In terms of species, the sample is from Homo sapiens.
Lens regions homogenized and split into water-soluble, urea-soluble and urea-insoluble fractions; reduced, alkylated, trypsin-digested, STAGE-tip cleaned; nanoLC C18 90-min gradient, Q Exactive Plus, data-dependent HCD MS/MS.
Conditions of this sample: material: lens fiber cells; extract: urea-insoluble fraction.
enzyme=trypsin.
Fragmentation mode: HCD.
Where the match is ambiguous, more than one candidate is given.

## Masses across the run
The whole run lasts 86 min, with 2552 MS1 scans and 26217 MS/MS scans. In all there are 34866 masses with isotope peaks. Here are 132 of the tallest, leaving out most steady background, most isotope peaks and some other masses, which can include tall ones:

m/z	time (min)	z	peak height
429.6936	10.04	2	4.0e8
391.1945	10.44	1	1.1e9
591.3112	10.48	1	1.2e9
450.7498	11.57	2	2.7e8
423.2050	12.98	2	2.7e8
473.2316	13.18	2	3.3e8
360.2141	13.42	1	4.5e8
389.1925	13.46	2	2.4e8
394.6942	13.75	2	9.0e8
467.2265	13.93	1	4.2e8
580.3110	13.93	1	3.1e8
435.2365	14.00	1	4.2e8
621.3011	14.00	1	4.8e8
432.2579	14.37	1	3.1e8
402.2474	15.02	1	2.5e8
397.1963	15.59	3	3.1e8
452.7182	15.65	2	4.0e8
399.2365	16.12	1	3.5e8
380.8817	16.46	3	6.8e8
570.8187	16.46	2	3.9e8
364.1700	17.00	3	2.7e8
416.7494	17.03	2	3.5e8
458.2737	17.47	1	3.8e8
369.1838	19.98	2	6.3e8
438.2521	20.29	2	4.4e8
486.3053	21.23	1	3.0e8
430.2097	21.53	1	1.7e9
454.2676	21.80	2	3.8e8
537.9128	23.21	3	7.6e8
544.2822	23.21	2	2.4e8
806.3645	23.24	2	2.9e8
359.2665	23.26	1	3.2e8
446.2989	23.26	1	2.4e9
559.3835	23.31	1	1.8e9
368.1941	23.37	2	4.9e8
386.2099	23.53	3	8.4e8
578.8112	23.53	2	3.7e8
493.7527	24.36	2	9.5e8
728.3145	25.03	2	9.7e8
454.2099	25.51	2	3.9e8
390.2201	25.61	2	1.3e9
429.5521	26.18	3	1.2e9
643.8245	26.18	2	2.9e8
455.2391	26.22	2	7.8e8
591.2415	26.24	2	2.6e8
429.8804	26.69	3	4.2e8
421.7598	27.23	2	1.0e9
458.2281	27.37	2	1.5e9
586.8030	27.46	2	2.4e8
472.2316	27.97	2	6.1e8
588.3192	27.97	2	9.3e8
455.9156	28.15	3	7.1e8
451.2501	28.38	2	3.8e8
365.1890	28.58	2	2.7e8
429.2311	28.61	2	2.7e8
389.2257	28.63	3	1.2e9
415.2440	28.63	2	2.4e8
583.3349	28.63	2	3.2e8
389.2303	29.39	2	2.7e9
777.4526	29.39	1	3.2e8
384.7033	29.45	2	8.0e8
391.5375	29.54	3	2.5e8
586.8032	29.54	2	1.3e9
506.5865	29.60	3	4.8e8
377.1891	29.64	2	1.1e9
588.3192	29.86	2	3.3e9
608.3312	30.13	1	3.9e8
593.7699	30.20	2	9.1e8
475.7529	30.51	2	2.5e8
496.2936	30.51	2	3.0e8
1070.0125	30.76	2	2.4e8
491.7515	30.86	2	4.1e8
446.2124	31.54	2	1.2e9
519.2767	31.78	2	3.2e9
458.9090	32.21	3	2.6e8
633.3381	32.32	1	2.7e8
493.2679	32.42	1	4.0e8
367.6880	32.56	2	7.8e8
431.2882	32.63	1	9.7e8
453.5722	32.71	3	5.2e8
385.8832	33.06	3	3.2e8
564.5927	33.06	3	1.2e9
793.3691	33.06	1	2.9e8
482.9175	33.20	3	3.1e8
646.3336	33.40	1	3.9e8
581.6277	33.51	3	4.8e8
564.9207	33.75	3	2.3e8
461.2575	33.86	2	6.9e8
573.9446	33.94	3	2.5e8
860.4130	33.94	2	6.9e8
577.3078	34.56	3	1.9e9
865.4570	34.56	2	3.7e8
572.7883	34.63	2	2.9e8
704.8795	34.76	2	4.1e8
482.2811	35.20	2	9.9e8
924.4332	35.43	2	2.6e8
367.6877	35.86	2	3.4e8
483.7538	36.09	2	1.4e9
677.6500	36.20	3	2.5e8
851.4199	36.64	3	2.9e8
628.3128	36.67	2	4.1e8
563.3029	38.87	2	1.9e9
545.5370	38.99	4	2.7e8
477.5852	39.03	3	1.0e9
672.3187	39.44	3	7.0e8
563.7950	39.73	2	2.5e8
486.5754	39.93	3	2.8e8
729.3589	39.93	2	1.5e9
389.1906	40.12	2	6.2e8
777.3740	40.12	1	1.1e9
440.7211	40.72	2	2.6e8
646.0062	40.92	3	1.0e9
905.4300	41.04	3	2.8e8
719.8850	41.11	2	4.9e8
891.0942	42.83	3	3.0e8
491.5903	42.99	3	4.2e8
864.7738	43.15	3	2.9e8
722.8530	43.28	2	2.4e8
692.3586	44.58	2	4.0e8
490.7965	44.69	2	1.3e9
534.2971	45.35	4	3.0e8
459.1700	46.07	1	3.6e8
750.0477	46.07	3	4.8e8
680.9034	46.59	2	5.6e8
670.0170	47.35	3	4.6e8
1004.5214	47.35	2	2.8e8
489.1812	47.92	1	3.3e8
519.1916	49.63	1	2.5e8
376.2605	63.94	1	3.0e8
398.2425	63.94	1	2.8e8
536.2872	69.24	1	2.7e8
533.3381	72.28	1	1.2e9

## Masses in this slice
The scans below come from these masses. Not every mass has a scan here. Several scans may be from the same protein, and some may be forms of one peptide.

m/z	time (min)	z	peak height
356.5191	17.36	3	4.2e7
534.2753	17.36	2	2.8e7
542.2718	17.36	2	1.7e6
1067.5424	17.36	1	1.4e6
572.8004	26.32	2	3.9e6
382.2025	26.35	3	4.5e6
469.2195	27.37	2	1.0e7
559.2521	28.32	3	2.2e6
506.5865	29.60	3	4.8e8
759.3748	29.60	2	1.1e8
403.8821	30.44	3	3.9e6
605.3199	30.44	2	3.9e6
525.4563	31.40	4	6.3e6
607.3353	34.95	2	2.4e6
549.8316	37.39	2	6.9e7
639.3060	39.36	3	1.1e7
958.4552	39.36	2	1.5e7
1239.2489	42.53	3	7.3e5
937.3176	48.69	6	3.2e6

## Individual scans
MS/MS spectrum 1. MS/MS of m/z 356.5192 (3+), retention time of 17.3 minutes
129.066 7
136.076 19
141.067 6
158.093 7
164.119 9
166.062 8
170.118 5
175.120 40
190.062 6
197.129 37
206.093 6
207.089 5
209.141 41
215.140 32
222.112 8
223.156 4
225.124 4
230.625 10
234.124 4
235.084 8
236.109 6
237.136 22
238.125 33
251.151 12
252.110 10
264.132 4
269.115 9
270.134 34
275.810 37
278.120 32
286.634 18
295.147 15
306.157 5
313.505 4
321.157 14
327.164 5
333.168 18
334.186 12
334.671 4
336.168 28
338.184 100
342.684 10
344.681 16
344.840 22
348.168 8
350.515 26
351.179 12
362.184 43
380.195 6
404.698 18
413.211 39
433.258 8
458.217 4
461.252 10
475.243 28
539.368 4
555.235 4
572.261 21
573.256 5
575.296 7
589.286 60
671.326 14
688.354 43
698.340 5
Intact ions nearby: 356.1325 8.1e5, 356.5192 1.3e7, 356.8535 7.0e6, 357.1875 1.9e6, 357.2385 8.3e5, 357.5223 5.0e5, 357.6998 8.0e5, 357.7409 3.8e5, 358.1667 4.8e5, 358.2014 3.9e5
Fragment ions: y1 (175.120), y2 (338.184), y3 (475.243), y3++ (238.125), y4 (589.286), y4++ (295.147), y5 (688.354), y5++ (344.681), y6++ (413.211), y6+++ (275.810), y7+++ (313.505), b3 (380.195), y1-NH3 (158.093), y2-NH3 (321.157), y3-NH3 (458.217), y4-NH3 (572.261), y4-NH3++ (286.634), y5-NH3 (671.326), y5-NH3++ (336.168), y6-NH3++ (404.698), b2-H2O (225.124), b3-H2O (362.184), b4-H2O (461.252), b5-H2O (575.296), a2 (215.140), prec-H2O+++ (350.515), internal HV-CO (209.141), internal LH-CO (223.156), internal HV (237.136), internal LH (251.151), internal NH (252.110), internal HVN (351.179), Imm-Y (136.076)
Peptide: ELHVNHYR, secure, 99%

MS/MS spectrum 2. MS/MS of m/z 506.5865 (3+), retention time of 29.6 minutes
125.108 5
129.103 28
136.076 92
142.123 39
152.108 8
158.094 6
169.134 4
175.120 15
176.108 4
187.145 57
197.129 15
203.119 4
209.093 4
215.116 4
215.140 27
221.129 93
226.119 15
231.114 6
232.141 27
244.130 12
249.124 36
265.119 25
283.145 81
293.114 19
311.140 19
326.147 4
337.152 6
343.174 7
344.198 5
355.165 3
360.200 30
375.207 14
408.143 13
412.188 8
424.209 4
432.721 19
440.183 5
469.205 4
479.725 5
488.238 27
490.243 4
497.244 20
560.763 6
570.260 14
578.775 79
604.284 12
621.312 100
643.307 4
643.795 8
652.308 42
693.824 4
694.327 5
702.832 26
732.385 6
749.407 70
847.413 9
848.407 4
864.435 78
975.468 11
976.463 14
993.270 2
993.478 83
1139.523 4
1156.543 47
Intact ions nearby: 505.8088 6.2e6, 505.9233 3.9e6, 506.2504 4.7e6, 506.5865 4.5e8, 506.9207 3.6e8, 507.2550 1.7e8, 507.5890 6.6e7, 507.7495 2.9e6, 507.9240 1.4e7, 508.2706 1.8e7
Fragment ions: y1 (175.120), y2 (232.141), y3 (360.200), y5 (621.312), y6 (749.407), y6++ (375.207), y7 (864.435), y7++ (432.721), y8 (993.478), y8++ (497.244), y9 (1156.543), y9++ (578.775), y10++ (652.308), y11++ (702.832), b2 (215.140), y1-NH3 (158.094), y2-NH3 (215.116), y3-NH3 (343.174), y4-NH3 (490.243), y5-NH3 (604.284), y6-NH3 (732.385), y7-NH3 (847.413), y7-NH3++ (424.209), y8-H2O (975.468), y8-H2O++ (488.238), y9-NH3 (1139.523), y9-NH3++ (570.260), y10-H2O++ (643.307), y11-H2O++ (693.824), b2-H2O (197.129), b3-H2O (344.198), a2 (187.145), internal TF-CO (221.129), internal TF-H2O (231.114), internal DK (244.130), internal TF (249.124), internal YE-CO (265.119), internal FY-CO (283.145), internal YE (293.114), internal FY (311.140), internal YED (408.143), internal TFY (412.188), internal FYE (440.183), Imm-Y (136.076), y11-H2O++ isotope (694.327)
Peptide: ITFYEDKNFQGR, secure, 99%

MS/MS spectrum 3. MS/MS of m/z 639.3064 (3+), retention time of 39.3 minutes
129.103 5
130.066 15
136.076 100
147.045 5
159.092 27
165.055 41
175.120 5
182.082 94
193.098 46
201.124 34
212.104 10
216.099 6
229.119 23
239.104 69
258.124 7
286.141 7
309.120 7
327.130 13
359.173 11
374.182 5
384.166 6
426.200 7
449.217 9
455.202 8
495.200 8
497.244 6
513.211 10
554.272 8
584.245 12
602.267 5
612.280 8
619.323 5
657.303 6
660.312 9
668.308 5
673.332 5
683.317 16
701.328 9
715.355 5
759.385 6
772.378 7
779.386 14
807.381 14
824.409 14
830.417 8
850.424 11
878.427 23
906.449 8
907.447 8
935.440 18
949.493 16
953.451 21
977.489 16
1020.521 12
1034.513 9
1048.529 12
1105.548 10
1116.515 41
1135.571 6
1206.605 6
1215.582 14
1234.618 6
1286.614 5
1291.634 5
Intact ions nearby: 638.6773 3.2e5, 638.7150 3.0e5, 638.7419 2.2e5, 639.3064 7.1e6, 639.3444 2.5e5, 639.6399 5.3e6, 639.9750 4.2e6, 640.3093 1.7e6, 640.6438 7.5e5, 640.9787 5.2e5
Fragment ions: y1 (182.082), y2 (239.104), y6 (668.308), y7 (824.409), y8 (953.451), y9 (1116.515), y10 (1215.582), y11 (1286.614), b2 (229.119), b3 (286.141), b7 (701.328), b12++ (673.332), y7-NH3 (807.381), y8-H2O (935.440), b5-H2O (426.200), b6-H2O (612.280), b7-H2O (683.317), a2 (201.124), internal PN (212.104), internal GGT (216.099), internal WA (258.124), internal TWA (359.173), internal YER (449.217), Imm-Y (136.076), Imm-W (159.092)
Peptide: VEGGTWAVYERPNFAGY, secure, 99%

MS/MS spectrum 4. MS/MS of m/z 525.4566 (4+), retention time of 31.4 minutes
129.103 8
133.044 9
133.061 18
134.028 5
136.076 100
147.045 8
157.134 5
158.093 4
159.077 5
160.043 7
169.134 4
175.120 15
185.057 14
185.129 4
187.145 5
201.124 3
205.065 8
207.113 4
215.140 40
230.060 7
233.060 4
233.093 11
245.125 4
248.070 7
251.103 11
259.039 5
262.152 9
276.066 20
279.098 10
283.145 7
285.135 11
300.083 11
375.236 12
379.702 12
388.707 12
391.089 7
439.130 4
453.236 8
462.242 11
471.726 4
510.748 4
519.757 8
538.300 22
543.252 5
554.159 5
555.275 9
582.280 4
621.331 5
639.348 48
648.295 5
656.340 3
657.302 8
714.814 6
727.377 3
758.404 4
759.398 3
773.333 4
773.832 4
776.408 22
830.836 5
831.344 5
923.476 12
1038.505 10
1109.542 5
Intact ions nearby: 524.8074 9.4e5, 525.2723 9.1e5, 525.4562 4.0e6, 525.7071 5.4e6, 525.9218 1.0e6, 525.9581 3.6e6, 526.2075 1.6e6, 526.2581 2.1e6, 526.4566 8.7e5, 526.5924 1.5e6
Fragment ions: y1 (175.120), y2 (262.152), y3 (375.236), y4 (538.300), y5 (639.348), y6 (776.408), y6++ (388.707), y7 (923.476), y7++ (462.242), y8 (1038.505), y8++ (519.757), y9 (1109.542), y9++ (555.275), b2 (279.098), b3 (439.130), b4 (554.159), y1-NH3 (158.093), y2-NH3 (245.125), y6-H2O (758.404), y6-H2O++ (379.702), y7-H2O++ (453.236), y8-H2O++ (510.748), a2 (251.103), internal LS (201.124), internal DC[Carbamidomethyl]-CO (248.070), internal DC[Carbamidomethyl] (276.066), internal FH (285.135), Imm-C(cam) (133.044), Imm-Y (136.076)
Peptide: YDC[Carbamidomethyl]DC[Carbamidomethyl]DC[Carbamidomethyl]ADFHTYLSR with an M+1 precursor, probable, 90%

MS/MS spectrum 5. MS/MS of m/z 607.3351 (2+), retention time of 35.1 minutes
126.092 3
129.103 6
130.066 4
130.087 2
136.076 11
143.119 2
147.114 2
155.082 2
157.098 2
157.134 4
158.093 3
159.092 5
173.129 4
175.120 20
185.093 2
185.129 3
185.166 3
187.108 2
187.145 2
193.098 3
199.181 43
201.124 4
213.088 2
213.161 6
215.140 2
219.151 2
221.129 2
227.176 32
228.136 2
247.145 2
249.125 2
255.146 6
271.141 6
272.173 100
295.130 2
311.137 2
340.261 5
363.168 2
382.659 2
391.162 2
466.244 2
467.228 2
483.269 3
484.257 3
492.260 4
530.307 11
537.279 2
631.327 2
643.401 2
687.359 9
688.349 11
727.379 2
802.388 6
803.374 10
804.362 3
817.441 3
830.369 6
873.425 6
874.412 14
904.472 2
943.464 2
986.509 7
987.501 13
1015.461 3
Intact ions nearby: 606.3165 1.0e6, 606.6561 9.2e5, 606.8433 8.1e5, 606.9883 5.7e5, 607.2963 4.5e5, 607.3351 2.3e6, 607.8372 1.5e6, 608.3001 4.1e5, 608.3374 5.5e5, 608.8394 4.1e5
Fragment ions: y1 (175.120), y2 (272.173), y4 (484.257), y5 (631.327), y6 (688.349), y7 (803.374), y8 (874.412), y9 (987.501), b2 (227.176), b3 (340.261), y1-NH3 (158.093), y2-NH3 (255.146), y4-H2O (466.244), y4-NH3 (467.228), a2 (199.181), internal IA-CO (157.134), internal PN[Deamidated]-CO (185.093), internal IA (185.129), internal PN[Deamidated] (213.088), internal AN[Deamidated]GF (391.162)
Peptide: IIIAN[Deamidated]GFPN[Deamidated]PR, secure, 98%

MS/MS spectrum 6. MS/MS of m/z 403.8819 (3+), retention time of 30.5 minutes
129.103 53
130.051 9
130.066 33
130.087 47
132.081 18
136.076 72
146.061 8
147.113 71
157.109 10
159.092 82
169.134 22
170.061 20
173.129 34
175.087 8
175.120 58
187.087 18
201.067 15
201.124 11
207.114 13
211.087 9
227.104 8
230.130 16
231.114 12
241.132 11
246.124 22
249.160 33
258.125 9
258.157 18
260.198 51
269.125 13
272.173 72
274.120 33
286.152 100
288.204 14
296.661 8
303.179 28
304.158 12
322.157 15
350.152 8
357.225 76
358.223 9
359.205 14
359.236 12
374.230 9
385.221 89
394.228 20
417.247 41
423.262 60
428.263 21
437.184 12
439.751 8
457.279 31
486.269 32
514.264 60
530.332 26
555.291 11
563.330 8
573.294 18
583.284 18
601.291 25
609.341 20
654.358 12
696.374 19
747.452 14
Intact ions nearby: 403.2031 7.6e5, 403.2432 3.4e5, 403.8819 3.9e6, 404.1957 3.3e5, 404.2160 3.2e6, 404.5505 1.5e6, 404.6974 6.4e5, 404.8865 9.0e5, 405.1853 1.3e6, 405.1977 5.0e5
Fragment ions: y1 (147.113), y2 (260.198), y3 (423.262), y4 (609.341), y5 (696.374), b2 (286.152), b3 (385.221), b4 (514.264), b5 (601.291), y1-H2O (129.103), y1-NH3 (130.087), y4-NH3++ (296.661), b2-NH3 (269.125), b5-H2O (583.284), a2 (258.157), a3 (357.225), a4 (486.269), internal SW-CO (246.124), internal SW (274.120), internal WY-CO (322.157), internal WY (350.152), internal SWY (437.184), Imm-Y (136.076), Imm-W (159.092)
Peptide: REVESWYLK, secure, 99%

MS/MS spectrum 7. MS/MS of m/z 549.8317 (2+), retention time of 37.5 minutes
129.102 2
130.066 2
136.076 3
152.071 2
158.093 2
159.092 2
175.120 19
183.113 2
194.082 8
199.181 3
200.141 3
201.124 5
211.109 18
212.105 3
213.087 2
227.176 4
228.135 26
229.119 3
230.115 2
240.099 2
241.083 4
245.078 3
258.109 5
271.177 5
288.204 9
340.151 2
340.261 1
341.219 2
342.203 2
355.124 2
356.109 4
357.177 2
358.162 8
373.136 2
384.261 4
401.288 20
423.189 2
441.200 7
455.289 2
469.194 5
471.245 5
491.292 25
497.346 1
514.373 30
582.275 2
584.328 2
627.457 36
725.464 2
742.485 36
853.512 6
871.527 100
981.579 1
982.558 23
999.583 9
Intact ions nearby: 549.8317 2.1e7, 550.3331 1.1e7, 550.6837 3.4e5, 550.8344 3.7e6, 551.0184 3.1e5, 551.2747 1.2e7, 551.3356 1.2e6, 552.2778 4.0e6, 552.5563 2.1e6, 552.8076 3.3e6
Fragment ions: y1 (175.120), y2 (288.204), y3 (401.288), y4 (514.373), y5 (627.457), y6 (742.485), y7 (871.527), y8 (999.583), b2 (228.135), b3 (357.177), y1-NH3 (158.093), y2-NH3 (271.177), y3-NH3 (384.261), y4-NH3 (497.346), y6-NH3 (725.464), y7-H2O (853.512), y8-H2O (981.579), y8-NH3 (982.558), y8-H2O++ (491.292), b2-NH3 (211.109), b3-NH3 (340.151), a2 (200.141), internal II-CO (199.181), internal DI-CO (201.124), internal II (227.176), internal DI (229.119), internal QE-CO (230.115), internal QE-H2O (240.099), internal ED (245.078), internal QE (258.109), internal IIL (340.261), internal DII (342.203), internal QED-H2O (355.124), internal EDI (358.162), internal QED (373.136), internal DIIL (455.289), internal EDII (471.245)
Peptide: VQEDIILLR, secure, 99%

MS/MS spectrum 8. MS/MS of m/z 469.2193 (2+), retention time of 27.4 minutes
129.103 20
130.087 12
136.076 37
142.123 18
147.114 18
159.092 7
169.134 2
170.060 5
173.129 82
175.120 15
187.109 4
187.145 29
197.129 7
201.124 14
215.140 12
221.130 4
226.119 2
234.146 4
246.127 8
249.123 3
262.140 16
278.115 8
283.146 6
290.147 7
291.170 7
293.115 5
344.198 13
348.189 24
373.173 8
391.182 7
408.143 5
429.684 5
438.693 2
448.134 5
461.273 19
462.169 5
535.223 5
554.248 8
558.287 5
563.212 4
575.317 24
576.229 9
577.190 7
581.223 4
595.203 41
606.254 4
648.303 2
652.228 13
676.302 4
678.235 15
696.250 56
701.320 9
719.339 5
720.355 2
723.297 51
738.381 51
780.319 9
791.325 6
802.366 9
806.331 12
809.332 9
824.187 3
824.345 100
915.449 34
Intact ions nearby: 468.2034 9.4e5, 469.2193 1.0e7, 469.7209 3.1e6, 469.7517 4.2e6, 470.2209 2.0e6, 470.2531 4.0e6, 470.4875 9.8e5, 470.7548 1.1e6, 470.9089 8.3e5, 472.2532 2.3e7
Fragment ions: y1 (147.114), y2 (262.140), y4 (576.229), y5 (723.297), y6 (824.345), b2 (215.140), b5 (676.302), b6 (791.325), y1-H2O (129.103), y1-NH3 (130.087), y6-H2O (806.331), b2-H2O (197.129), b3-H2O (344.198), a2 (187.145), a5 (648.303), internal FYE[Cation:Na] (462.169), internal TFYE[Cation:Na] (563.212), internal FYE[Cation:Na]D (577.190), Imm-Y (136.076)
Peptide: ITFYEDK with a sodium ion in place of a proton (+21.982 Da) (unlocalised), probable, 90%

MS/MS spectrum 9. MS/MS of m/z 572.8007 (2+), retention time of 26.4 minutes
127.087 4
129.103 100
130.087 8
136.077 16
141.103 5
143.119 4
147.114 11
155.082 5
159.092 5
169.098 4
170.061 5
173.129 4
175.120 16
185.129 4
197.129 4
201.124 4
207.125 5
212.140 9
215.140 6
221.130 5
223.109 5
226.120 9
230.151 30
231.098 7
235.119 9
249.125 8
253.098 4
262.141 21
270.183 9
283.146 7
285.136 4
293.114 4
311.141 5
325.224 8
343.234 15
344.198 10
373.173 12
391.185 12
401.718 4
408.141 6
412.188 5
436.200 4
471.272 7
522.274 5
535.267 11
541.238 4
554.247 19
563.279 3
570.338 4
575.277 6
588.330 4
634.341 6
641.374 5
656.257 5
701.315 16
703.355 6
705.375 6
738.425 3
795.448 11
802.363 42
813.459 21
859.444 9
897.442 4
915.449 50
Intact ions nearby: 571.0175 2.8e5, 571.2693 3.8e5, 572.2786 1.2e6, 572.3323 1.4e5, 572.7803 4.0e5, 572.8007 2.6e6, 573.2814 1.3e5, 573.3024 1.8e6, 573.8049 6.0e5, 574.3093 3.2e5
Fragment ions: y1 (147.114), y2 (262.141), y3 (391.185), y4 (554.247), y5 (701.315), y6 (802.363), y7 (915.449), y8++ (522.274), b2 (230.151), b3 (343.234), y1-H2O (129.103), y1-NH3 (130.087), y3-H2O (373.173), y7-H2O (897.442), b2-H2O (212.140), b3-H2O (325.224), internal IT-H2O (197.129), internal IT (215.140), internal TF-CO (221.130), internal TF (249.125), internal FY-CO (283.146), internal YE (293.114), internal FY (311.141), internal YED (408.141), internal TFY (412.188), Imm-Y (136.077)
Peptide: TKITFYEDK, secure, 99%

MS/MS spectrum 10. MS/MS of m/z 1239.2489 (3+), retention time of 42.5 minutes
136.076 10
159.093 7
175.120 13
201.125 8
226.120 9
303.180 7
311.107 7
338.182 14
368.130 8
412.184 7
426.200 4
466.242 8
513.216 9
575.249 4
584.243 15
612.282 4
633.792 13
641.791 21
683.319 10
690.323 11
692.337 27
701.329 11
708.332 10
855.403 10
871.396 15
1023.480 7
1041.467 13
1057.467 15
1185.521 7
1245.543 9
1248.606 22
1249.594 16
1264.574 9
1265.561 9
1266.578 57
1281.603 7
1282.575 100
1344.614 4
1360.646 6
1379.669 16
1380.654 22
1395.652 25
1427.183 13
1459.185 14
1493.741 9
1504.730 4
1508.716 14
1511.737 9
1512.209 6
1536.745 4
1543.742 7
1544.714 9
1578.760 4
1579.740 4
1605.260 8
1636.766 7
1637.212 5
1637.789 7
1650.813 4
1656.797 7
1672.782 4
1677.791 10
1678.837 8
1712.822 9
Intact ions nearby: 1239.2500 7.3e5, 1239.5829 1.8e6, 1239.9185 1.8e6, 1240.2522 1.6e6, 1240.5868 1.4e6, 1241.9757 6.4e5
Fragment ions: y1 (175.120), y2 (303.180), y3 (466.242), y5 (708.332), y6 (871.396), y8 (1057.467), y9 (1185.521), y10 (1282.575), y10++ (641.791), y11 (1395.652), y25++ (1543.742), y26++ (1636.766), b7 (701.329), b11 (1248.606), b15 (1677.791), y5-H2O (690.323), y10-H2O (1264.574), y10-NH3 (1265.561), y25-CH4SO++ (1511.737), b5-H2O (426.200), b6-H2O (612.282), b7-H2O (683.319), a2 (201.125), internal PQ (226.120), internal YM[Oxidation] (311.107), internal GYM[Oxidation] (368.130), internal PQGE (412.184), internal PQGEY (575.249), Imm-Y (136.076), Imm-W (159.093)
Peptide: VEGGTWAVYERPNFAGYM[Oxidation]YILPQGEYP[Oxidation]EYQR, favoured, 65%

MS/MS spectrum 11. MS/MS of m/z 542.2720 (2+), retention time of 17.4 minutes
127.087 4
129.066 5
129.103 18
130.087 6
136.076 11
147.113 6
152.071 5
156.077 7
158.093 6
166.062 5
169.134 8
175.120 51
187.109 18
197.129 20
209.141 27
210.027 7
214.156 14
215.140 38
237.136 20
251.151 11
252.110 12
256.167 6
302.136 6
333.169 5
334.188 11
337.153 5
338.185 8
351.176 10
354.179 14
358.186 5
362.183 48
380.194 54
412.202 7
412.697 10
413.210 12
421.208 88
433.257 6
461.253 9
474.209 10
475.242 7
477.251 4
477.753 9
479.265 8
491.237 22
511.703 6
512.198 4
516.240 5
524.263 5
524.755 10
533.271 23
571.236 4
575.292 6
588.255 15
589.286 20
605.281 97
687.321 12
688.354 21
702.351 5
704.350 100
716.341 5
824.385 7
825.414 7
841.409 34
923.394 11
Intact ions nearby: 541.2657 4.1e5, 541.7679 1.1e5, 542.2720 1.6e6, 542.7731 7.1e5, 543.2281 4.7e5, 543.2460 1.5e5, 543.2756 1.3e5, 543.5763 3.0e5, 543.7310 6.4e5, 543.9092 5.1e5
Compared with scan 1, this peptide measures about 15.99 Da heavier. The peaks in common include that scan's b3, y1 and y2. Moved by the same mass, divided by the ion's charge: scan 1's y3 to 491.237, y4 to 605.281, y5 to 704.350, y6++ to 421.208.
Fragment ions: y1 (175.120), y2 (338.185), y3 (491.237), y4 (605.281), y5 (704.350), y6 (841.409), y6++ (421.208), y7++ (477.753), b3 (380.194), b4 (479.265), y1-NH3 (158.093), y3-NH3 (474.209), y4-NH3 (588.255), y5-NH3 (687.321), y6-NH3 (824.385), y6-NH3++ (412.697), b3-H2O (362.183), b4-H2O (461.253), b5-H2O (575.292), a2 (215.140), prec-H2O++ (533.271), internal HV-CO (209.141), internal HV (237.136), internal LH (251.151), internal HVN (351.176), Imm-Y (136.076)
Peptide: ELHVNH[Oxidation]YR, favoured, 65%

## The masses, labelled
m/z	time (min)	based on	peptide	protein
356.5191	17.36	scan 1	ELHVNHYR	LCTL
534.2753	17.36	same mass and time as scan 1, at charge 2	ELHVNHYR	LCTL
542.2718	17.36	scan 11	ELHVNH[Oxidation]YR (uncertain)	LCTL, if the peptide is right
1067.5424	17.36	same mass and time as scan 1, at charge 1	ELHVNHYR	LCTL
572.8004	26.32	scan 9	TKITFYEDK	CRYGS
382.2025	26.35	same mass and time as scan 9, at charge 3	TKITFYEDK	CRYGS
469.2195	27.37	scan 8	ITFYEDK plus a sodium ion in place of a proton (+21.982 Da), site not determined	CRYGS
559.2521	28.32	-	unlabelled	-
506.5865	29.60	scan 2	ITFYEDKNFQGR	CRYGS
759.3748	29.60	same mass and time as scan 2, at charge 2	ITFYEDKNFQGR	CRYGS
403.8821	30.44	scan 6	REVESWYLK	LCTL
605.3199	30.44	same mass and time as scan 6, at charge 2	REVESWYLK	LCTL
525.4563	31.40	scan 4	YDC[Carbamidomethyl]DC[Carbamidomethyl]DC[Carbamidomethyl]ADFHTYLSR with an M+1 precursor	CRYGS
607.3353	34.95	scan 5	IIIAN[Deamidated]GFPN[Deamidated]PR	LCTL
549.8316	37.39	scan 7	VQEDIILLR	LCTL
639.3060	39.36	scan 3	VEGGTWAVYERPNFAGY	CRYGS
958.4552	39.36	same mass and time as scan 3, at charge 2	VEGGTWAVYERPNFAGY	CRYGS
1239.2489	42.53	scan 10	VEGGTWAVYERPNFAGYM[Oxidation]YILPQGEYP[Oxidation]EYQR (uncertain)	CRYGS, if the peptide is right
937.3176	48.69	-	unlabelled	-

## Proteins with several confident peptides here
- Scans 1, 5, 6 and 7: 4 peptides of Lactase-like protein (LCTL, Q6UWM7). These scans cover residues 93-109 and 497-515 of its 567 residues. Scan 11 may belong here too.
- Scans 2, 3, 4, 8 and 9: 5 peptides of Gamma-crystallin S (CRYGS, P22914). These scans cover residues 6-19, 21-36 and 42-58 of its 178 residues. Scan 10 may belong here too.